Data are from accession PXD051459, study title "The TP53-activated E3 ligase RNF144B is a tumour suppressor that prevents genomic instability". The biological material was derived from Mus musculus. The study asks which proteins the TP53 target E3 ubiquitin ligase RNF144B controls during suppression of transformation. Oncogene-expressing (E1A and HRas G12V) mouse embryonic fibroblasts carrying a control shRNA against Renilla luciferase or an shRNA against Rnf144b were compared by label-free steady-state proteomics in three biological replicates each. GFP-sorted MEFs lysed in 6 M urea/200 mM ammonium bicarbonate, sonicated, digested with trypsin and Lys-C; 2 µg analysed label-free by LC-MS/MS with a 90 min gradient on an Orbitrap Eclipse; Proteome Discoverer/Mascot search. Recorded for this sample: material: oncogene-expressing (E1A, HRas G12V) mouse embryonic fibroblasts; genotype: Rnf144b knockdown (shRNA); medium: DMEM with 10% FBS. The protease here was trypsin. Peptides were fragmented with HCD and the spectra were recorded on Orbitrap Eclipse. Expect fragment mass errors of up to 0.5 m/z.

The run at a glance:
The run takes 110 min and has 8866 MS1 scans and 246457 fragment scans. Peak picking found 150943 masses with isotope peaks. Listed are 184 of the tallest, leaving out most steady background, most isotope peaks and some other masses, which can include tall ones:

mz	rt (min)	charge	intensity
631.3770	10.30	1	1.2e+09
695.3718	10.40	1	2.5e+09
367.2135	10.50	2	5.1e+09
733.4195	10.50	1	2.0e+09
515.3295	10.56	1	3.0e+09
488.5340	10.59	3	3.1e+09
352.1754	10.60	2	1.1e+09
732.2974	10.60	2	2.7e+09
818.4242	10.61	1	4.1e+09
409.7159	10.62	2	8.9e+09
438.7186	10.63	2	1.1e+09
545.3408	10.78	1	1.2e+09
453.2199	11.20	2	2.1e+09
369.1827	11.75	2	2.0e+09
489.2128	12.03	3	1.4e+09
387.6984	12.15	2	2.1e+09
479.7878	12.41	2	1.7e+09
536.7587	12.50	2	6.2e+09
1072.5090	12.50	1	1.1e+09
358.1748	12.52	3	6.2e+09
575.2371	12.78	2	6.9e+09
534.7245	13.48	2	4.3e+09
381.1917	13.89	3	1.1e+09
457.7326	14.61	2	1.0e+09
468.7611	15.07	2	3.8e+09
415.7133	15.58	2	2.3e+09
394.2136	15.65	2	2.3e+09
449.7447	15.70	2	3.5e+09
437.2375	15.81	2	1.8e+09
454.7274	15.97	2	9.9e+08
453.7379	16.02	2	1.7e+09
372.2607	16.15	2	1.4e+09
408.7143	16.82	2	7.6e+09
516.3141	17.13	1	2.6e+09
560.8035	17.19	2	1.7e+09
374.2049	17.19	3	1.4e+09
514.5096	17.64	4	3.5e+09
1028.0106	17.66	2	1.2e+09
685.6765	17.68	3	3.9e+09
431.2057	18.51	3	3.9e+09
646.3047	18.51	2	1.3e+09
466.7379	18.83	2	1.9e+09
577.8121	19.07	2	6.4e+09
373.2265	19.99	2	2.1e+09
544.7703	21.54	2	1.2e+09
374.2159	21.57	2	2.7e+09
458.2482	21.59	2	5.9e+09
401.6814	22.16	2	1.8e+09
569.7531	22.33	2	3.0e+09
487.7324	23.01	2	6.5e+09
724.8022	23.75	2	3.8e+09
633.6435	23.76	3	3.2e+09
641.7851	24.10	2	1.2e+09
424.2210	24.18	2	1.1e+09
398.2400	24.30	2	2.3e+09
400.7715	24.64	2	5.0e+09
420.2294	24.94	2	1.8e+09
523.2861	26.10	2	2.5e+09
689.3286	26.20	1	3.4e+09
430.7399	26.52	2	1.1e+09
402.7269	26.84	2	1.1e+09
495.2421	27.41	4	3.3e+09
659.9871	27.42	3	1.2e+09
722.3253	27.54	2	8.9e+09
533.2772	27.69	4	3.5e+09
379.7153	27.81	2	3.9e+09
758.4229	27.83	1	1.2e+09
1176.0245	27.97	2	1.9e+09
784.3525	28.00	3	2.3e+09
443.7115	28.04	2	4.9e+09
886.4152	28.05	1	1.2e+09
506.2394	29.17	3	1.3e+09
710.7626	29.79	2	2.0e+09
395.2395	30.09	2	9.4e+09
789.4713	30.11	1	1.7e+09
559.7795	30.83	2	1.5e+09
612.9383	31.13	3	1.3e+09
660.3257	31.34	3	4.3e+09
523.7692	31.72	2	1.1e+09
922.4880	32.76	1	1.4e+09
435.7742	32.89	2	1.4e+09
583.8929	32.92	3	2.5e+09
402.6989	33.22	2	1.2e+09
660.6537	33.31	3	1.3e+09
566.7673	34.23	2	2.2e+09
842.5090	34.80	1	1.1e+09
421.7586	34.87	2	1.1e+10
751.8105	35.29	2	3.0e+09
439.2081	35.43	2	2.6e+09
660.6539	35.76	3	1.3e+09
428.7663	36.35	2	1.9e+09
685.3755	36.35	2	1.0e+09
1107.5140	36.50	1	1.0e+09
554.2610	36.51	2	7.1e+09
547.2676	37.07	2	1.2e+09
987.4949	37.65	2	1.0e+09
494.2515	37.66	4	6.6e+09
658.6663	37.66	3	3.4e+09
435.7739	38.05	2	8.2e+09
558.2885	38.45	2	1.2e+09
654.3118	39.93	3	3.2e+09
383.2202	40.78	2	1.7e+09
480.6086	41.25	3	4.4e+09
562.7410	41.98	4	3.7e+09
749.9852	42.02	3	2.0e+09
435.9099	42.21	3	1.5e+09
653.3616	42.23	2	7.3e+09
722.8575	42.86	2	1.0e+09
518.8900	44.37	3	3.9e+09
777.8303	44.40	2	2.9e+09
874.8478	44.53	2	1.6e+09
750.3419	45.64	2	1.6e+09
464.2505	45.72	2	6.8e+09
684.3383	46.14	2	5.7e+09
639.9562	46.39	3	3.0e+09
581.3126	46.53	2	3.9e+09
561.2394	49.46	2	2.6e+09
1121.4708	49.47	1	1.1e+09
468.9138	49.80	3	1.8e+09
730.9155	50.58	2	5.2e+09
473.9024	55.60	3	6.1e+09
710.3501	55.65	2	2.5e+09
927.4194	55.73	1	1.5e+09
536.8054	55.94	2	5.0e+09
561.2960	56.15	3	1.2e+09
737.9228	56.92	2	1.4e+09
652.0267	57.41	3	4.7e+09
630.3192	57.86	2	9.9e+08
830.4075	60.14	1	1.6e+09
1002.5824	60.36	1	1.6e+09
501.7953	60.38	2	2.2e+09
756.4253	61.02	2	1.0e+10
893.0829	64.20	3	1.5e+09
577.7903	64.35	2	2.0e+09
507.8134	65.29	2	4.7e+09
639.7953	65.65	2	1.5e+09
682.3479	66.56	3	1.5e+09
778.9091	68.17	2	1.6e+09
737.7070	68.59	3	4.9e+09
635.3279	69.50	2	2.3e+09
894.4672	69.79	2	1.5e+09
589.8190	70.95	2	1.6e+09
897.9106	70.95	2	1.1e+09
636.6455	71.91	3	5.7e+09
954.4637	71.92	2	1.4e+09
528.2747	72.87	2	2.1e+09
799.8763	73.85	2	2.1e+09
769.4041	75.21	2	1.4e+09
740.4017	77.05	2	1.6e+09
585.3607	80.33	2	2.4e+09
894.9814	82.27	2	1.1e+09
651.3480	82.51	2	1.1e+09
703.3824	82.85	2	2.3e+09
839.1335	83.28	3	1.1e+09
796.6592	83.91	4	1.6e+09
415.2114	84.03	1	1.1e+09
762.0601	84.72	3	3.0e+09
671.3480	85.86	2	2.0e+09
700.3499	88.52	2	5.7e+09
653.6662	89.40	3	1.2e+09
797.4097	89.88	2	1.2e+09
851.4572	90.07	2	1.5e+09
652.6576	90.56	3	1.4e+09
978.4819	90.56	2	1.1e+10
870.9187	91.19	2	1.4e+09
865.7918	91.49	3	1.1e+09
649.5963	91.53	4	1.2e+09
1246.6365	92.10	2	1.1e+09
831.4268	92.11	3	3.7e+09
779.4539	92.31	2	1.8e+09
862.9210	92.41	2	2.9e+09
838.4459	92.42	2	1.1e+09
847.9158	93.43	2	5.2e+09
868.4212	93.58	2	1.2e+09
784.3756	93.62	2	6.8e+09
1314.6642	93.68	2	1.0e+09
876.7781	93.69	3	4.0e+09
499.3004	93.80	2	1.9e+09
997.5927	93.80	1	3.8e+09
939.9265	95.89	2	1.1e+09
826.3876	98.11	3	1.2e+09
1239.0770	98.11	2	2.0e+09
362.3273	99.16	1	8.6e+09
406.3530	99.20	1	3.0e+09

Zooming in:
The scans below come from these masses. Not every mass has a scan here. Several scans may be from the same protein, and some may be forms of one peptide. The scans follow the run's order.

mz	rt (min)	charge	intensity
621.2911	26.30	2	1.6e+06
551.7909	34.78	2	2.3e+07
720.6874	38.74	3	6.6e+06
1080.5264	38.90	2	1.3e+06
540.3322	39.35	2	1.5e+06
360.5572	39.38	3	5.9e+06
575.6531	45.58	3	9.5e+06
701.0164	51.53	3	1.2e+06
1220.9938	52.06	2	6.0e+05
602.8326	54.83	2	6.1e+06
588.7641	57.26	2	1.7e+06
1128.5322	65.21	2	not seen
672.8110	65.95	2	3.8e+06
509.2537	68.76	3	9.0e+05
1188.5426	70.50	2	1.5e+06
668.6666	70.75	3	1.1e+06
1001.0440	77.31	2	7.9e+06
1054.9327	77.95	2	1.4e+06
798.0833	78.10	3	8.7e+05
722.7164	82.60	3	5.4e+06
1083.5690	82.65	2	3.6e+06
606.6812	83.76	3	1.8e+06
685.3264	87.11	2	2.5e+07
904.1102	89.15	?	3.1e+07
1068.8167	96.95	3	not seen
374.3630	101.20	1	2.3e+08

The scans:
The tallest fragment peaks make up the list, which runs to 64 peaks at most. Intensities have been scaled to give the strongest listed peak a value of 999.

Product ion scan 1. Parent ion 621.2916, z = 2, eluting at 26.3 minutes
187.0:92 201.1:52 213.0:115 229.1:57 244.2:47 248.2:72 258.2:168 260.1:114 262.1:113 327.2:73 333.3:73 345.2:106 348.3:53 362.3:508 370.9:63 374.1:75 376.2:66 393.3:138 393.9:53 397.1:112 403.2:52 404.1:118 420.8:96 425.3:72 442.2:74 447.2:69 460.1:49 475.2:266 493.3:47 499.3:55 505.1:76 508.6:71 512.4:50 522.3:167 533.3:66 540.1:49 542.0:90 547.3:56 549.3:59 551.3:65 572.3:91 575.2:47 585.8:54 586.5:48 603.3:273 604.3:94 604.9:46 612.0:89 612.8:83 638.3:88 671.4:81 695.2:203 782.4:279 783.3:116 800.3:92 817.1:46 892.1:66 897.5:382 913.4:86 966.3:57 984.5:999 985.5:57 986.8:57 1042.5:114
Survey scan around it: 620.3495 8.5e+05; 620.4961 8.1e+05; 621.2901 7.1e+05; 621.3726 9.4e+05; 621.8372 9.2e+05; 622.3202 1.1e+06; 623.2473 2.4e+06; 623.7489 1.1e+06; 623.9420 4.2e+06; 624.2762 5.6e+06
Fragment ions: 262.1: y2 | 333.3: y3 | 551.3: y5 | 638.3: y6 | 695.2: y7 | 348.3: y7(2+) | 782.4: y8 | 897.5: y9 | 984.5: y10 | 258.2: b3 | 345.2: b4 | 460.1: b5 | 547.3: b6 | 604.3: b7 | 244.2: y2-H2O | 327.2: b4-H2O | 442.2: b5-H2O | 783.3: y8 M+1 | 985.5: y10 M+1
Leading candidate: SAVSDSGSFAASR, probability 99%
Source protein: DNA polymerase alpha catalytic subunit (Pola1, P33609)

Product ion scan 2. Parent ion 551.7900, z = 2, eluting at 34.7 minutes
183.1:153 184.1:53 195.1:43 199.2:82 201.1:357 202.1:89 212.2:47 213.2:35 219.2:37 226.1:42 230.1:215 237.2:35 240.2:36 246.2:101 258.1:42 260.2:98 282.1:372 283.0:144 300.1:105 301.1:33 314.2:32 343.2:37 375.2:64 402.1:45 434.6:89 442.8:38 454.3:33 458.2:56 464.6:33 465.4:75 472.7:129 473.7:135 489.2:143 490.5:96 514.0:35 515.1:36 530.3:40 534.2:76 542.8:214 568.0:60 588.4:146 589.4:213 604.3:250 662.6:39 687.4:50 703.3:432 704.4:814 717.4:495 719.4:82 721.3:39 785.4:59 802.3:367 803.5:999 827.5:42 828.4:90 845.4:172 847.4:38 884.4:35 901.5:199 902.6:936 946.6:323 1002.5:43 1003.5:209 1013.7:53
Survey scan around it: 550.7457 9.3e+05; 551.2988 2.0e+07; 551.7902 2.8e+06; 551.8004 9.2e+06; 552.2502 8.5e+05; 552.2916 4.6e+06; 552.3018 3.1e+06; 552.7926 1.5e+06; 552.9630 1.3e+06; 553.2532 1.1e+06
Fragment ions: 246.2: y2 | 375.2: y3 | 589.4: y5 | 704.4: y6 | 803.5: y7 | 902.6: y8 | 1003.5: y9 | 201.1: b2 | 300.1: b3 | 687.4: y6-NH3 | 785.4: y7-H2O | 884.4: y8-H2O | 183.1: b2-H2O | 282.1: b3-H2O | 542.8: precursor-H2O(2+)
Leading candidate: VTVVDVN[+0.9840]EAR, probability 70%
Source protein: UDP-glucose 6-dehydrogenase (Ugdh, O70475), if the peptide is right

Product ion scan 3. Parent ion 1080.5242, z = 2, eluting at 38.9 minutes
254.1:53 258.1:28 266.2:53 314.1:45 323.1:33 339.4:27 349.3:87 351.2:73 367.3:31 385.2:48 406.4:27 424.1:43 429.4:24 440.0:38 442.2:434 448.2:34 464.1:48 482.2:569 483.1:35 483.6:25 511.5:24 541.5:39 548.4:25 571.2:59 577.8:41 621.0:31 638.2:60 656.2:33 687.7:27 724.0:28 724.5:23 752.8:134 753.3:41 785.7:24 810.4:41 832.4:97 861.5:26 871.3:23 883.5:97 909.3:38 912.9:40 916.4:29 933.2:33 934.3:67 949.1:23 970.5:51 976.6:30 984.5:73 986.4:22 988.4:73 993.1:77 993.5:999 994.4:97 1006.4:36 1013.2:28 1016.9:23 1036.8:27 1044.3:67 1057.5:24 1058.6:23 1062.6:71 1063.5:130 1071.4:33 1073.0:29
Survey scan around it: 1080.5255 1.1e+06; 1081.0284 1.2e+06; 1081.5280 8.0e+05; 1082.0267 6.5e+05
Fragment ions: 442.2: y4 | 571.2: y5 | 883.5: y8 | 970.5: y9 | 1057.5: y10 | 752.8: y15(2+) | 993.5: y20(2+) | 656.2: b7 | 753.3: b8 | 1006.4: b11 | 254.1: b3-H2O | 351.2: b4-H2O | 638.2: b7-H2O | 988.4: b11-H2O
Leading candidate: SSPPATDPGPVPSSPSQEPPTK, probability 99%
Source protein: UBX domain-containing protein 1 (Ubxn1, Q922Y1)

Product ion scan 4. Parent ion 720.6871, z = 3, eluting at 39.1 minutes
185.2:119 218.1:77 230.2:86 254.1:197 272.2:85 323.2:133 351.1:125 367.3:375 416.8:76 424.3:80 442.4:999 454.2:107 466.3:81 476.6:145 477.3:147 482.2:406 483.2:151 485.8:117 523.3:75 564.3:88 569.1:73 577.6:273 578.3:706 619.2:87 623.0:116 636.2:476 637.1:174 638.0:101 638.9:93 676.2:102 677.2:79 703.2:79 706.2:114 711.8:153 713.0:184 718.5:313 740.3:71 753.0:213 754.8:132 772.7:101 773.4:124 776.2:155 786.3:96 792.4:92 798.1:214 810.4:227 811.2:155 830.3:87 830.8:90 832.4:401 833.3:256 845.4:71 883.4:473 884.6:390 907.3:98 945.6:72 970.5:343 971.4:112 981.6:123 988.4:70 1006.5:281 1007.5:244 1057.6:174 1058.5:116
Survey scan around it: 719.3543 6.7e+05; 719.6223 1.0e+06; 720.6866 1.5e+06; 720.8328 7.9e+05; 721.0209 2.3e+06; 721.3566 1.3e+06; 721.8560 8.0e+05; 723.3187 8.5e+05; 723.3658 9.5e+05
Same neutral mass as scan 3, at another charge and at about the same time. The peaks in common include scan 3's b11, y8, y9, y10 and y15(2+).
Fragment ions: 786.3: y7 | 883.4: y8 | 970.5: y9 | 485.8: y9(2+) | 1057.6: y10 | 578.3: y11(2+) | 753.0: y15(2+) | 272.2: b3 | 907.3: b10 | 1006.5: b11 | 230.2: y2-H2O | 424.3: y4-H2O | 254.1: b3-H2O | 351.1: b4-H2O | 523.3: b6-H2O | 792.4: b9-H2O | 988.4: b11-H2O | 442.4: y4 or y8(2+) | 810.4: b9 or y16(2+) | 971.4: y9 M+1 | 1058.5: y10 M+1
Leading candidate: SSPPATDPGPVPSSPSQEPPTK, probability 90%
Source protein: UBX domain-containing protein 1 (Ubxn1, Q922Y1)

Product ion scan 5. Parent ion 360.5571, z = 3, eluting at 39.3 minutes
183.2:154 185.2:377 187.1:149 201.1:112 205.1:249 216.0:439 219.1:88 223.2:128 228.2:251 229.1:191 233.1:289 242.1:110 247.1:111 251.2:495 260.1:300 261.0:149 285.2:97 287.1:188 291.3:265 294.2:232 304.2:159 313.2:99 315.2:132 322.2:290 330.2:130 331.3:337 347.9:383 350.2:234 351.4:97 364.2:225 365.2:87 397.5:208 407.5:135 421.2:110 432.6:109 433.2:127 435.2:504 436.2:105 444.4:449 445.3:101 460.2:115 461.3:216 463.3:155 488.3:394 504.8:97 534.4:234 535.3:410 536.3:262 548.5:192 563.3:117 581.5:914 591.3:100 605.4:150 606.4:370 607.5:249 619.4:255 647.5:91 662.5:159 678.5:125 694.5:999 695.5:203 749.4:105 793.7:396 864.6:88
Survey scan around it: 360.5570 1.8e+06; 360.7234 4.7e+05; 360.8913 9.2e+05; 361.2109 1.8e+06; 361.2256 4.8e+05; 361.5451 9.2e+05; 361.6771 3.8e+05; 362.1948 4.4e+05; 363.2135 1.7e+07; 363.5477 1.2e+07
Fragment ions: 260.1: y2 | 331.3: y3 | 444.4: y4 | 581.5: y5 | 291.3: y5(2+) | 694.5: y6 | 347.9: y6(2+) | 793.7: y7 | 397.5: y7(2+) | 864.6: y8 | 461.3: y9(2+) | 216.0: b3 | 287.1: b4 | 749.4: b8 | 313.2: y3-H2O | 445.3: y4 M+1 | 695.5: y6 M+1
Leading candidate: ASGAVIHLALK, probability 99%
Source protein: Splicing factor 3A subunit 1 (Sf3a1, Q8K4Z5)

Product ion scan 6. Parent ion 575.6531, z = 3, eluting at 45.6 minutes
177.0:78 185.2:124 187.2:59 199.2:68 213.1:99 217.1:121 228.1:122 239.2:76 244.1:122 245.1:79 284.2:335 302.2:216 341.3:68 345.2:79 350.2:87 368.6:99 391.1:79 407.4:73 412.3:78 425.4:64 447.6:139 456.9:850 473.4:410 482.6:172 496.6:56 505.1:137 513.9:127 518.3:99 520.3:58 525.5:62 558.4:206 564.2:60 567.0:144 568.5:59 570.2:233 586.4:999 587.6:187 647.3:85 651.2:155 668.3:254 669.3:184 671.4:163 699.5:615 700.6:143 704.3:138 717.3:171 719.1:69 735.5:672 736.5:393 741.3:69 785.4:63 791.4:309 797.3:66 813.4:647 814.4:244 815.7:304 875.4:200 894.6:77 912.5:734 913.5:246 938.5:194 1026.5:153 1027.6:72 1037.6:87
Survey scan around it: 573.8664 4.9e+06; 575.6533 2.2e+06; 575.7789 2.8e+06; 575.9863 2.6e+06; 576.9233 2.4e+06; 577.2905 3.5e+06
Fragment ions: 482.6: y4 | 668.3: y6 | 815.7: y7 | 912.5: y8 | 456.9: y8(2+) | 1026.5: y9 | 513.9: y9(2+) | 473.4: b5 | 586.4: b6 | 699.5: b7 | 350.2: b7(2+) | 813.4: b8 | 407.4: b8(2+) | 797.3: y7-H2O | 894.6: y8-H2O | 568.5: b6-H2O | 520.3: b10-H2O(2+) | 558.4: a6 | 671.4: a7 | 244.1: y2 or b2 | 587.6: b6 M+1 | 700.6: b7 M+1 | 814.4: b8 M+1 | 913.5: y8 M+1 | 1027.6: y9 M+1
Leading candidate: RSTGALLNPFSVHTPK, probability 99%
Source protein: DNA polymerase alpha catalytic subunit (Pola1, P33609)

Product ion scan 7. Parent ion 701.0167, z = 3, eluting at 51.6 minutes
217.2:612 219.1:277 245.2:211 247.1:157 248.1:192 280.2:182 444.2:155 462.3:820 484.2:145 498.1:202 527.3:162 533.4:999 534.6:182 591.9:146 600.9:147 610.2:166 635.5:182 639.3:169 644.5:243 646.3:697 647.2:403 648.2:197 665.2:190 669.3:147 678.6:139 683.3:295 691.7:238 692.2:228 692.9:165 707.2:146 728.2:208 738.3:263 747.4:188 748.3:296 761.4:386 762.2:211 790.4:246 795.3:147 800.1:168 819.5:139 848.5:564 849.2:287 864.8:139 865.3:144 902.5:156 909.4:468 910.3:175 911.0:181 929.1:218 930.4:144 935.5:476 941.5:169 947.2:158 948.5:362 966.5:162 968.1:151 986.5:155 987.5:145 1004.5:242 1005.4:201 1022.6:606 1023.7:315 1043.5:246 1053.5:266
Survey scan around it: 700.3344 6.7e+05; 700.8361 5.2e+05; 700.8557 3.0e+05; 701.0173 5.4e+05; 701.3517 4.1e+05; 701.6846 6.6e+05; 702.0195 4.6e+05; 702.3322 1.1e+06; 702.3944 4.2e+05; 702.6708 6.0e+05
Fragment ions: 462.3: y4 | 533.4: y5 | 646.3: y6 | 761.4: y7 | 848.5: y8 | 935.5: y9 | 929.1: y18(2+) | 245.2: b2 | 639.3: b5 | 909.4: b8 | 484.2: b4-H2O | 217.2: a2 | 1004.5: b9-H2O or y10-H2O | 1022.6: y10 or b9 | 762.2: y7 M+1 | 910.3: b8 M+1
Leading candidate: MLQEHVGNLGSSSDLASTVR, probability 99%
Source protein: Cytoskeleton-associated protein 4 (Ckap4, Q8BMK4)

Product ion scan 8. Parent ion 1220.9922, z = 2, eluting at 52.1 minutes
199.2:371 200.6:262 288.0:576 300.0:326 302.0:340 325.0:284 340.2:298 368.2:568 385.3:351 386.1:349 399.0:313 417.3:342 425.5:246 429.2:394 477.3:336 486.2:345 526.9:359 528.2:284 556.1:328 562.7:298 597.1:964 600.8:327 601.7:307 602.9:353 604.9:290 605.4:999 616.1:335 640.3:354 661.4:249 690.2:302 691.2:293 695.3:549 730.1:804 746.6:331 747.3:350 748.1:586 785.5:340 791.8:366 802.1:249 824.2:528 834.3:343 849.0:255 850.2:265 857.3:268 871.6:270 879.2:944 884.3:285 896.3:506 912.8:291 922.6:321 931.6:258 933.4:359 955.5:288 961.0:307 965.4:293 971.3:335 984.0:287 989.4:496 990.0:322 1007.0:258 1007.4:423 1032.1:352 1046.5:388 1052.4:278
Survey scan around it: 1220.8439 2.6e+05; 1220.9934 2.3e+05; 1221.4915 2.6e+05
Fragment ions: 605.4: y5 | 850.2: y8 | 965.4: y9 | 1052.4: y10 | 955.5: y18(2+) | 288.0: b3 | 417.3: b4 | 748.1: b7 | 879.2: b8 | 1007.4: b9 | 385.3: y3-H2O | 399.0: b4-H2O | 989.4: b9-H2O
Leading candidate: DDGEDSEMQVDAPSDSSAMAQQK, probability 90%
Source protein: Cleavage and polyadenylation specificity factor subunit 2 (Cpsf2, O35218)

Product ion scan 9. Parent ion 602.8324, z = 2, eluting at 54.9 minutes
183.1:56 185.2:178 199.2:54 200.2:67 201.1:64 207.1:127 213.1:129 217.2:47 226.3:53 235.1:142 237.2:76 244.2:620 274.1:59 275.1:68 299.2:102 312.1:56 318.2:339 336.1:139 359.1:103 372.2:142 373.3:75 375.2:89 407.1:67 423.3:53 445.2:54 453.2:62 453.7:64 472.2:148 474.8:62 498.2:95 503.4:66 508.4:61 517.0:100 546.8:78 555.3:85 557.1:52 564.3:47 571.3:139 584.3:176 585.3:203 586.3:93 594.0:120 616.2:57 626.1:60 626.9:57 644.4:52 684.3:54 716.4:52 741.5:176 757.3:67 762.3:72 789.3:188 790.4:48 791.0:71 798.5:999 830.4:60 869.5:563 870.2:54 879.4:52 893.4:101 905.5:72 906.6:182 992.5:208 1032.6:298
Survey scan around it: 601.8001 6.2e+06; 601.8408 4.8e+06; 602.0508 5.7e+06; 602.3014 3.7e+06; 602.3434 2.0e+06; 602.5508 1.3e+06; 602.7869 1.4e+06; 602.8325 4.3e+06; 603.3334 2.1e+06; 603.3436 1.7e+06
Fragment ions: 244.2: y2 | 359.1: y3 | 472.2: y4 | 571.3: y5 | 741.5: y7 | 798.5: y8 | 869.5: y9 | 1032.6: y10 | 517.0: y10(2+) | 336.1: b3 | 407.1: b4 | 318.2: b3-H2O | 503.4: b6-H2O | 616.2: b7-H2O | 594.0: precursor-H2O(2+)
Leading candidate: ATYAGGLVLDPK, probability 99%
Source protein: DNA polymerase alpha catalytic subunit (Pola1, P33609)

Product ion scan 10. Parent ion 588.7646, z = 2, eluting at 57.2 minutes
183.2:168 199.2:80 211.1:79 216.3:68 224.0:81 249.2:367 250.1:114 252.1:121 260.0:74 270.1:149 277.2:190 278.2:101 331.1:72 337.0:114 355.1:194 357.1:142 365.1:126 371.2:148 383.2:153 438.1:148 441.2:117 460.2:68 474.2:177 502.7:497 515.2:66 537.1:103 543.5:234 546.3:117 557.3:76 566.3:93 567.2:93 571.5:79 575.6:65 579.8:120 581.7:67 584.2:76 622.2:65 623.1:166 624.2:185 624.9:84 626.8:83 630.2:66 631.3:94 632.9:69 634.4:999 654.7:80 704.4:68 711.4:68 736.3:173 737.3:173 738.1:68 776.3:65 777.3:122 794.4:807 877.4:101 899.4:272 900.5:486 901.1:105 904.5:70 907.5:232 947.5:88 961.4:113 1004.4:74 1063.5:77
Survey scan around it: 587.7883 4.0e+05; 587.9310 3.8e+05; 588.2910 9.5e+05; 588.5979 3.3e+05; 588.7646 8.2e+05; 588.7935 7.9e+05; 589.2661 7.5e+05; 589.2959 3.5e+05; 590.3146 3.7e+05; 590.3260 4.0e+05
Fragment ions: 278.2: y2 | 438.1: y3 | 634.4: y5 | 794.4: y6 | 907.5: y7 | 1004.4: y8 | 502.7: y8(2+) | 270.1: b3 | 383.2: b4 | 899.4: b8 | 776.3: y6-H2O | 777.3: y6-NH3 | 252.1: b3-H2O | 622.2: b6-H2O | 515.2: a5 | 711.4: a7 | 579.8: precursor-H2O(2+)
Leading candidate: N[+0.9840]GPLC[+57.0215]PVC[+57.0215]MK, probability 98%
Source protein: DNA polymerase alpha catalytic subunit (Pola1, P33609)

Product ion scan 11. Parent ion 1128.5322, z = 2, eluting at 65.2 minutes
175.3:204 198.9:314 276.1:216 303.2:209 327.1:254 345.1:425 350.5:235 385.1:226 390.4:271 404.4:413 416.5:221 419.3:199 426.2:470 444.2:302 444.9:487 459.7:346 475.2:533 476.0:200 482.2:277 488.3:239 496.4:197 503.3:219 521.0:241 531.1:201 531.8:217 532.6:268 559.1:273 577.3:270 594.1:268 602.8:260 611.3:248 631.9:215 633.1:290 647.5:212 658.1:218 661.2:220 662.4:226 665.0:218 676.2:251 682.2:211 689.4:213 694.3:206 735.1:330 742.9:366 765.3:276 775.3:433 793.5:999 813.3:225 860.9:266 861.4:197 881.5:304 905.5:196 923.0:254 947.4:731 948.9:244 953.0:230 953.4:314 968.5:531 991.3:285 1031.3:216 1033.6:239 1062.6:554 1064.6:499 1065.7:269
Fragment ions: 175.3: y1 | 303.2: y2 | 404.4: y3 | 475.2: y4 | 689.4: y6 | 947.4: y9 | 1062.6: y10 | 531.8: y10(2+) | 1064.6: y19(2+) | 345.1: b4 | 444.2: b5 | 531.1: b6 | 694.3: b7 | 793.5: b8 | 327.1: b4-H2O | 426.2: b5-H2O | 775.3: b8-H2O | 503.3: a6 | 765.3: a8 | 676.2: b7-H2O or y12(2+) | 476.0: y4 M+1
Leading candidate: AGDTVSYVIC[+57.0215]QDGSNLTATQR, probability 99%
Source protein: DNA polymerase alpha catalytic subunit (Pola1, P33609)

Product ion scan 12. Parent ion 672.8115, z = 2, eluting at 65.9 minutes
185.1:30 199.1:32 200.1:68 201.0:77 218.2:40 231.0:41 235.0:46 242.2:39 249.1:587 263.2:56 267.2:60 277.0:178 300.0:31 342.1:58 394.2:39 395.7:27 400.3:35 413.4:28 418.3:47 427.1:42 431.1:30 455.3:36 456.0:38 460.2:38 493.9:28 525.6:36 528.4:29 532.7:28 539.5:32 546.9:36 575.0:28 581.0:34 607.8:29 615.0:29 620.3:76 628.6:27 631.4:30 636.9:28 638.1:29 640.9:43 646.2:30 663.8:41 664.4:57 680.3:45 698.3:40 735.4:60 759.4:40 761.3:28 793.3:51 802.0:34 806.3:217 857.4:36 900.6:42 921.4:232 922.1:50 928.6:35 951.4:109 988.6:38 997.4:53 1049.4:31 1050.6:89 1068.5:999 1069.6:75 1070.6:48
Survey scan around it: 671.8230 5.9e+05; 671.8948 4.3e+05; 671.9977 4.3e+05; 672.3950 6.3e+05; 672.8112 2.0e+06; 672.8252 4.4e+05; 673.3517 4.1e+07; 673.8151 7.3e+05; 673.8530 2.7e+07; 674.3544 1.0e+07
Fragment ions: 460.2: y4 | 620.3: y5 | 735.4: y6 | 806.3: y7 | 921.4: y8 | 1068.5: y9 | 277.0: b2 | 1050.6: y9-H2O | 249.1: a2
Leading candidate: YIFDADC[+57.0215]ALEK, probability 99%
Source protein: DNA polymerase alpha catalytic subunit (Pola1, P33609)

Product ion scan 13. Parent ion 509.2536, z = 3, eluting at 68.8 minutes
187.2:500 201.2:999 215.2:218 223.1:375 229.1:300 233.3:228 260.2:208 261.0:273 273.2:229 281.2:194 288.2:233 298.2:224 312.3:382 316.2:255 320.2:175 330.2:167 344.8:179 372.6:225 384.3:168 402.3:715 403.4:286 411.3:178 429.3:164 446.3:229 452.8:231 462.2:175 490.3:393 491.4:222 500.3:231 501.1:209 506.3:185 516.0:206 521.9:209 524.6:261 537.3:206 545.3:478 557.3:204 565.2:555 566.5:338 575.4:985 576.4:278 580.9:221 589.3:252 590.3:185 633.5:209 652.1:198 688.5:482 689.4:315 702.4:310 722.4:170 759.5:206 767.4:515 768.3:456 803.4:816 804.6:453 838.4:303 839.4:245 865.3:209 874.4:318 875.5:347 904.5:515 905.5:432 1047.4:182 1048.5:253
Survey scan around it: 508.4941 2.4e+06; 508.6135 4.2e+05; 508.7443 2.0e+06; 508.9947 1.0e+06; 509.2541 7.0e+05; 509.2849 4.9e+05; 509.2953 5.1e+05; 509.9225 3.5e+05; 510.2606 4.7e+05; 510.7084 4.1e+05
Fragment ions: 446.3: y3 | 575.4: y4 | 688.5: y5 | 344.8: y5(2+) | 759.5: y6 | 874.4: y7 | 288.2: b2 | 402.3: b3 | 565.2: b4 | 767.4: b6 | 384.3: b6(2+) | 838.4: b7 | 260.2: y2 or a2 | 576.4: y4 M+1
Leading candidate: RMNYSDAIEWLK, probability 99%
Source protein: Asparagine--tRNA ligase, cytoplasmic (Nars1, Q8BP47)

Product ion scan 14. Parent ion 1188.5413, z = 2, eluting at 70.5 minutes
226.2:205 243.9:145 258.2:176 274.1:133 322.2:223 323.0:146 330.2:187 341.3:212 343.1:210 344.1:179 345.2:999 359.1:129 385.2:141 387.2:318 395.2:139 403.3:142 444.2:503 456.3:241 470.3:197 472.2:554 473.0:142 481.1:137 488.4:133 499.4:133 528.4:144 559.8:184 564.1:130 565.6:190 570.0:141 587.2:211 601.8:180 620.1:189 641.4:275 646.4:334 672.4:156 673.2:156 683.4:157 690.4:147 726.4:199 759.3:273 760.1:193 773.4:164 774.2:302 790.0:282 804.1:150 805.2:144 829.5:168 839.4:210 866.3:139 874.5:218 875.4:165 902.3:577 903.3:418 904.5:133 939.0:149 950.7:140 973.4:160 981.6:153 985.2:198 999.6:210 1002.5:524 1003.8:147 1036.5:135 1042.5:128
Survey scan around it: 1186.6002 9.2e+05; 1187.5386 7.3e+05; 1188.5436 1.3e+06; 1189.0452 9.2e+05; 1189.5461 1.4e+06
Fragment ions: 345.2: y3 | 444.2: y4 | 646.4: y6 | 759.3: y7 | 1002.5: y9 | 939.0: y17(2+) | 330.2: b3 | 387.2: b4 | 773.4: b8 | 902.3: b9 | 359.1: a4 | 472.2: a5 | 874.5: y8 or a9 | 903.3: b9 M+1
Leading candidate: LESGLTN[+0.9840]GEEPMDQDLSDVPTK, probability 90%
Source protein: Cleavage and polyadenylation specificity factor subunit 2 (Cpsf2, O35218)

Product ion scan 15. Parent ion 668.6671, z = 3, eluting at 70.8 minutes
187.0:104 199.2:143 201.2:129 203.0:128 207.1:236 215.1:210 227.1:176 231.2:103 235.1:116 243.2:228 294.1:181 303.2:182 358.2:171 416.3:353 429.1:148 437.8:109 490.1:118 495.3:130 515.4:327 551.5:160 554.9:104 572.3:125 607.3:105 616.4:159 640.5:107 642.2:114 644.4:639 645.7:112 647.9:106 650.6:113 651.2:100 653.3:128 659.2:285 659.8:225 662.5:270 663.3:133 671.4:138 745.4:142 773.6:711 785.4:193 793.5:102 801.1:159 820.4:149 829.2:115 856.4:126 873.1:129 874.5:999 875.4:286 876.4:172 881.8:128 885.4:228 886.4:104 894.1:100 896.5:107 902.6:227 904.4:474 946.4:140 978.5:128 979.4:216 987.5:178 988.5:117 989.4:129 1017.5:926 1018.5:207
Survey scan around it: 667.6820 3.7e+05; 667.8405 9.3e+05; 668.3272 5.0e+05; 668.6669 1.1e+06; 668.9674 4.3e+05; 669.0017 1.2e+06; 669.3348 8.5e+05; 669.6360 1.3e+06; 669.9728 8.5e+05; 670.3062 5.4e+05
Fragment ions: 303.2: y2 | 416.3: y3 | 515.4: y4 | 644.4: y5 | 773.6: y6 | 874.5: y7 | 437.8: y7(2+) | 987.5: y8 | 785.4: y13(2+) | 829.2: y14(2+) | 235.1: b2 | 572.3: b5 | 904.4: b8 | 1017.5: b9 | 616.4: b11(2+) | 745.4: b13(2+) | 607.3: b11-H2O(2+) | 207.1: a2 | 875.4: y7 M+1 | 988.5: y8 M+1 | 1018.5: b9 M+1
Leading candidate: SFISHC[+57.0215]GDLLTEEVIQR, probability 99%
Source protein: HEAT repeat-containing protein 5A (Heatr5a, Q5PRF0)

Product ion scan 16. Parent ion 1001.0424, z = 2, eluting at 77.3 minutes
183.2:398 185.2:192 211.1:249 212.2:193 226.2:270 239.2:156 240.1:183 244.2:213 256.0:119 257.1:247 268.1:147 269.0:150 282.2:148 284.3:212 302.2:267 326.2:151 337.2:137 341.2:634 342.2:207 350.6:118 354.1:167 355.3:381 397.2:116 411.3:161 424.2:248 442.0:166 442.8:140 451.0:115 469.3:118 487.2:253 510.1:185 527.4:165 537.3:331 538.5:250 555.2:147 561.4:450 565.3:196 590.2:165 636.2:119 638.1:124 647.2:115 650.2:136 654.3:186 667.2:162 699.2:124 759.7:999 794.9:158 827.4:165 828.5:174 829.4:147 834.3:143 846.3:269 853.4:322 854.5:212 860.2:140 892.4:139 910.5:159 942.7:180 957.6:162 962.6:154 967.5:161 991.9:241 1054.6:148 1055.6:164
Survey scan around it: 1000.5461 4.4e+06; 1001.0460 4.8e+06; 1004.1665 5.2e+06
Fragment ions: 244.2: y2 | 341.2: y3 | 469.3: y4 | 827.4: y7 | 1055.6: y9 | 957.6: y17(2+) | 185.2: b2 | 284.3: b3 | 355.3: b4 | 555.2: b6 | 654.3: b7 | 226.2: y2-H2O | 337.2: b4-H2O | 424.2: b5-H2O | 537.3: b6-H2O | 527.4: a6
Leading candidate: SPVASIVYELN[+0.9840]PNFKPPK, probability 55%; alternatively SPVASIVYELNPN[+0.9840]FKPPK, probability 30%
Positional isomers that this scan does not fully resolve.
Source protein: Asparagine--tRNA ligase, cytoplasmic (Nars1, Q8BP47)

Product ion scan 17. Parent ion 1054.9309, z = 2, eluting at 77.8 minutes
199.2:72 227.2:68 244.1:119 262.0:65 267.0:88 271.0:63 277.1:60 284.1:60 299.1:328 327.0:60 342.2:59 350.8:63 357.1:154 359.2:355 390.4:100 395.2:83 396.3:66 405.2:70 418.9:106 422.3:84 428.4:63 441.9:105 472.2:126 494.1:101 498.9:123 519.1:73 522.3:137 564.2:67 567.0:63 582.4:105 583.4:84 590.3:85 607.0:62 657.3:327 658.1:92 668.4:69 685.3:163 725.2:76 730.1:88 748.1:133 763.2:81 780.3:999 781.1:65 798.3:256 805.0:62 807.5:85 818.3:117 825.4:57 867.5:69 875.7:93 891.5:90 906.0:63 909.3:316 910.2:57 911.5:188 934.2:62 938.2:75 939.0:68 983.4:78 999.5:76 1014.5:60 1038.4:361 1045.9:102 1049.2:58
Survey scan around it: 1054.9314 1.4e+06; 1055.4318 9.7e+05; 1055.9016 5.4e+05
Fragment ions: 262.0: y2 | 422.3: y3 | 582.4: y4 | 780.3: y6 | 909.3: y7 | 1038.4: y8 | 327.0: b2 | 441.9: b3 | 685.3: b5 | 798.3: b6 | 911.5: b7 | 244.1: y2-H2O | 405.2: y3-NH3 | 564.2: y4-H2O | 763.2: y6-NH3 | 299.1: a2 | 657.3: a5 | 1045.9: precursor-H2O(2+) | 910.2: y7 M+1
Leading candidate: YYDGWLIC[+57.0215]EEPTC[+57.0215]C[+57.0215]SR, probability 99%
Source protein: DNA polymerase alpha catalytic subunit (Pola1, P33609)

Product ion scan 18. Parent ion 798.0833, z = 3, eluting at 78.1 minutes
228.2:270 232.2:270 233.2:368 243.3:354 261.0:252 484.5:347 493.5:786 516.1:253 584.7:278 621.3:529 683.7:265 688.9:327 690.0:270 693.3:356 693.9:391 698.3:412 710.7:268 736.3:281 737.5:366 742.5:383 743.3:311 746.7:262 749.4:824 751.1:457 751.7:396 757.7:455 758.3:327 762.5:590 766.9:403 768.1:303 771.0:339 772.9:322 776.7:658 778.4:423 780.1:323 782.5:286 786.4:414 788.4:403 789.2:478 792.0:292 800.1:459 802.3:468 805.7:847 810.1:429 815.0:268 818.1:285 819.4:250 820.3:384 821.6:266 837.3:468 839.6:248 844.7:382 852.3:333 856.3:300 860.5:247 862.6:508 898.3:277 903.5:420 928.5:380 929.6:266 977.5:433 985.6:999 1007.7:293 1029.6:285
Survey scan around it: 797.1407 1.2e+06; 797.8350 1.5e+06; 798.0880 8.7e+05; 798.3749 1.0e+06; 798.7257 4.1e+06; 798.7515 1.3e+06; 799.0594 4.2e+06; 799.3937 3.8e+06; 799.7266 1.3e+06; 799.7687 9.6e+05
Fragment ions: 232.2: y2 | 621.3: y5 | 749.4: y6 | 862.6: y7 | 977.5: y8 | 928.5: b9 | 985.6: b10 | 493.5: b10(2+) | 1007.7: b19(2+) | 782.5: b8-H2O | 792.0: precursor-H2O(3+) | 929.6: b9 M+1
Leading candidate: RLFVGGLGQGISETDLQNQFGR, probability 99%
Source protein: Nucleolar protein 8 (Nol8, Q3UHX0)

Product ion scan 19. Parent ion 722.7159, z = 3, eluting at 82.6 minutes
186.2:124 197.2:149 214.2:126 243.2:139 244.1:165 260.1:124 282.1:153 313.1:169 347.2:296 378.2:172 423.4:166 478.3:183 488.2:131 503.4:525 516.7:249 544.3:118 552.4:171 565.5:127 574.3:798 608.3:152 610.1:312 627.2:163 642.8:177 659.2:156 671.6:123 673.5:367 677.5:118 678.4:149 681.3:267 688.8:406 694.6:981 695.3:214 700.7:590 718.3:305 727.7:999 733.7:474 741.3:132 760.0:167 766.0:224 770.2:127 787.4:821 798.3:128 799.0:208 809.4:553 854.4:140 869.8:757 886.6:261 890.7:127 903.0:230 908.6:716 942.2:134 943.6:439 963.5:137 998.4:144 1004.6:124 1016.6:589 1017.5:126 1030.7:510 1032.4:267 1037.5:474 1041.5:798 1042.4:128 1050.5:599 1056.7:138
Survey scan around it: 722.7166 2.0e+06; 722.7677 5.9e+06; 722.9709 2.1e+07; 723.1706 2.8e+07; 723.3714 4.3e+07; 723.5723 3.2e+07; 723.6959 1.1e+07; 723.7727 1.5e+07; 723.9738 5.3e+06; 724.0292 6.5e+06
Fragment ions: 260.1: y2 | 423.4: y3 | 552.4: y4 | 681.3: y5 | 809.4: y6 | 908.6: y7 | 1037.5: y8 | 963.5: y15(2+) | 1016.6: b8 | 565.5: b9(2+) | 243.2: y2-NH3 | 799.0: b13-H2O(2+) | 214.2: a2 | 1017.5: b8 M+1
Leading candidate: KLQQELEFLEVQEEYIK, probability 99%
Source protein: 26S proteasome regulatory subunit 6B (Psmc4, P54775)

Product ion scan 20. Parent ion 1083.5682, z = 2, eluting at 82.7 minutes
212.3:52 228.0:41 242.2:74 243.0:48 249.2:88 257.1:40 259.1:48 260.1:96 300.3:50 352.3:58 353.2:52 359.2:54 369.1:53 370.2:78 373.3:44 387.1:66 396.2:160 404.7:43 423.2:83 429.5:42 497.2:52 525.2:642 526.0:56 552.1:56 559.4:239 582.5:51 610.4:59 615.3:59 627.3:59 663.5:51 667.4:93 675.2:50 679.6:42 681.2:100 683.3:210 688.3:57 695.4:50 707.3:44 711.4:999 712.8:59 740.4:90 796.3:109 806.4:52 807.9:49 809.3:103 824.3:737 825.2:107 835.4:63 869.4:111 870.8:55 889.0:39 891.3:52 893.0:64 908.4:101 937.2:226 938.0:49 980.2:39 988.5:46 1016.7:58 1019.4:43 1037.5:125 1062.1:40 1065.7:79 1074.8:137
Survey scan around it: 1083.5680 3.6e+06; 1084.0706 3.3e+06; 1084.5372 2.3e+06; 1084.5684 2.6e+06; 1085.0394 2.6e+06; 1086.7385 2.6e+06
Same neutral mass as scan 19, at another charge and at about the same time. The peaks in common include scan 19's y2, y3, y4, y5, y6, y7 and y8.
Fragment ions: 260.1: y2 | 423.2: y3 | 552.1: y4 | 681.2: y5 | 809.3: y6 | 908.4: y7 | 1037.5: y8 | 370.2: b3 | 627.3: b5 | 740.4: b6 | 869.4: b7 | 891.3: y7-NH3 | 352.3: b3-H2O | 988.5: a8 | 1074.8: precursor-H2O(2+)
Leading candidate: KLQQELEFLEVQEEYIK, probability 99%
Source protein: 26S proteasome regulatory subunit 6B (Psmc4, P54775)

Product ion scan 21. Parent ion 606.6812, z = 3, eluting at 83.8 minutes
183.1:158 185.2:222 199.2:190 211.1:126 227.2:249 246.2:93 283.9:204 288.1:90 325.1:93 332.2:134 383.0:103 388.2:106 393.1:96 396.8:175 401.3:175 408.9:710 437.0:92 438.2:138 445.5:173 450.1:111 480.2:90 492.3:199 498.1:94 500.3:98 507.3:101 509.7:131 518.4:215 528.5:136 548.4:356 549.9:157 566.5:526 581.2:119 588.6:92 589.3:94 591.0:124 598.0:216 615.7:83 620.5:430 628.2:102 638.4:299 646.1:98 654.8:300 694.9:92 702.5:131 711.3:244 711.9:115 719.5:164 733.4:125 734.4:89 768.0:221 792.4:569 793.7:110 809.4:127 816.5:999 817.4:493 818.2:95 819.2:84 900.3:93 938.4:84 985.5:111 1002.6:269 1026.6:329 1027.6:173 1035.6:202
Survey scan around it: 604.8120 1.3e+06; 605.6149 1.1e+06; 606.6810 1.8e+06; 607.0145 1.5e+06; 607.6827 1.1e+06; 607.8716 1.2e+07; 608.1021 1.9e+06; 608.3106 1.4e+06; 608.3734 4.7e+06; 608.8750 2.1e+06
Fragment ions: 393.1: y3 | 492.3: y4 | 620.5: y5 | 719.5: y6 | 816.5: y7 | 408.9: y7(2+) | 1026.6: y9 | 211.1: b2 | 438.2: b4 | 792.4: b7 | 445.5: b8(2+) | 1002.6: b9 | 548.4: b5-H2O | 591.0: b11-H2O(2+) | 654.8: b12-H2O(2+) | 183.1: a2 | 817.4: y7 M+1 | 1027.6: y9 M+1
Leading candidate: PLVQQPEPLPVQVAFR, probability 99%
Source protein: Rho family-interacting cell polarization regulator 1 (Ripor1, Q68FE6)

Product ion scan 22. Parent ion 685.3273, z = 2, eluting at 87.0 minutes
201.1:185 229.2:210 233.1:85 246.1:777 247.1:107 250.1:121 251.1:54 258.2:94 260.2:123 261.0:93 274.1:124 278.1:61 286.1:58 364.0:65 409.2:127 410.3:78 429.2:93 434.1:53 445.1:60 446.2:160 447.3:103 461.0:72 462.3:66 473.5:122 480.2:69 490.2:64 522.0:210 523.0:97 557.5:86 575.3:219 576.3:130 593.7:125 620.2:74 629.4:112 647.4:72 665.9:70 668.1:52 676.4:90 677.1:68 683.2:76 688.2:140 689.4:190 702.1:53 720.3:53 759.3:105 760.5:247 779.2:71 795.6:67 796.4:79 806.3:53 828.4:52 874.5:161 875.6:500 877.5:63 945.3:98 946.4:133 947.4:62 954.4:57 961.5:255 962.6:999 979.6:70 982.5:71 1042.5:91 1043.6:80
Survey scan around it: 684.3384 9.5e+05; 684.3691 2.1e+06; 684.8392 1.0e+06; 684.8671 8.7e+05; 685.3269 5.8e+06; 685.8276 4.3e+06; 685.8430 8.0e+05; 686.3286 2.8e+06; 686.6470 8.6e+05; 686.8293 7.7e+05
Relative to scan 13, this peptide measures about 156.10 Da lighter. Recurring here: scan 13's y3, y4, y5, y6 and y7. Shifted by that mass: that scan's b3 to 246.1 (b2 here), b4 to 409.2 (b3 here).
Fragment ions: 260.2: y2 | 446.2: y3 | 575.3: y4 | 688.2: y5 | 759.3: y6 | 874.5: y7 | 961.5: y8 | 246.1: b2 | 409.2: b3 | 229.2: b2-NH3 | 676.4: precursor-H2O(2+)
Leading candidate: MNYSDAIEWLK, probability 99%
Source protein: Asparagine--tRNA ligase, cytoplasmic (Nars1, Q8BP47)

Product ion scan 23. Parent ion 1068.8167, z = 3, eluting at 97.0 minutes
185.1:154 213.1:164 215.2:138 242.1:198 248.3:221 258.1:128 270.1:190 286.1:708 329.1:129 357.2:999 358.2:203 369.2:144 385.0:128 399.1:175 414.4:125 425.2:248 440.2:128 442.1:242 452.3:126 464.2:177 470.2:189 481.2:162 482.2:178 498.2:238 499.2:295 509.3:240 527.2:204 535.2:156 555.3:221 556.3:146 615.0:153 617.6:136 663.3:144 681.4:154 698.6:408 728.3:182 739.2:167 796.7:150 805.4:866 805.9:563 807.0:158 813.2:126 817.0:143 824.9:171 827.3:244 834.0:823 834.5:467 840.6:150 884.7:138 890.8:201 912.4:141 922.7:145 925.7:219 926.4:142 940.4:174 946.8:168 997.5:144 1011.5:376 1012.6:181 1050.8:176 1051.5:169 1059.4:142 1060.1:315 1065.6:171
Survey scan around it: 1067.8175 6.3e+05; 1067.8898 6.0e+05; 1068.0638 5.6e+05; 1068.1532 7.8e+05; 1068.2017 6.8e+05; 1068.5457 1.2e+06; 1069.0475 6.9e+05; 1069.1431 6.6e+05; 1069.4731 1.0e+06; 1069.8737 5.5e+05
Fragment ions: no assignments
Leading candidate: unknown

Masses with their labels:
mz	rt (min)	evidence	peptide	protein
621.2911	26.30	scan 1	SAVSDSGSFAASR	Pola1
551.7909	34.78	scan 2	VTVVDVN[+0.9840]EAR (uncertain)	Ugdh, if the peptide is right
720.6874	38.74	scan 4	SSPPATDPGPVPSSPSQEPPTK	Ubxn1
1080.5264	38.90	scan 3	SSPPATDPGPVPSSPSQEPPTK	Ubxn1
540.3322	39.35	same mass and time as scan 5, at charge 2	ASGAVIHLALK	Sf3a1
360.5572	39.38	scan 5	ASGAVIHLALK	Sf3a1
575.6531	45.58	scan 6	RSTGALLNPFSVHTPK	Pola1
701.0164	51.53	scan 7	MLQEHVGNLGSSSDLASTVR	Ckap4
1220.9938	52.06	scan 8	DDGEDSEMQVDAPSDSSAMAQQK	Cpsf2
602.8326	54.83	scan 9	ATYAGGLVLDPK	Pola1
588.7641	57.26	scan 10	N[+0.9840]GPLC[+57.0215]PVC[+57.0215]MK	Pola1
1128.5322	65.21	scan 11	AGDTVSYVIC[+57.0215]QDGSNLTATQR	Pola1
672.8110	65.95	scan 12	YIFDADC[+57.0215]ALEK	Pola1
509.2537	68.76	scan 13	RMNYSDAIEWLK	Nars1
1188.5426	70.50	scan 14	LESGLTN[+0.9840]GEEPMDQDLSDVPTK	Cpsf2
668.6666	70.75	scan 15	SFISHC[+57.0215]GDLLTEEVIQR	Heatr5a
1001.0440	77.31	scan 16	SPVASIVYELN[+0.9840]PNFKPPK (site uncertain)	Nars1
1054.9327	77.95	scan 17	YYDGWLIC[+57.0215]EEPTC[+57.0215]C[+57.0215]SR	Pola1
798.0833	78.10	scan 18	RLFVGGLGQGISETDLQNQFGR	Nol8
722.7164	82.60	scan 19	KLQQELEFLEVQEEYIK	Psmc4
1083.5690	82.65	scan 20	KLQQELEFLEVQEEYIK	Psmc4
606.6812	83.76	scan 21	PLVQQPEPLPVQVAFR	Ripor1
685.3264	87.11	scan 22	MNYSDAIEWLK	Nars1
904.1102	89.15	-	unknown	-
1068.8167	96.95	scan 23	unknown	-
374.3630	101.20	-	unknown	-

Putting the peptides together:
- Scans 1, 6, 9, 10, 11, 12 and 17: 7 peptides of DNA polymerase alpha catalytic subunit (Pola1, P33609). These scans cover residues 14-26, 191-206, 841-852, 1175-1195, 1345-1360, 1371-1380 and 1401-1411 of its 1465 residues.
- Scans 8 and 14: 2 peptides of Cleavage and polyadenylation specificity factor subunit 2 (Cpsf2, O35218). These scans cover residues 500-521 and 655-677 of its 782 residues.
- Scans 13, 16 and 22: 3 peptides of Asparagine--tRNA ligase, cytoplasmic (Nars1, Q8BP47). These scans cover residues 379-396 and 401-412 of its 559 residues.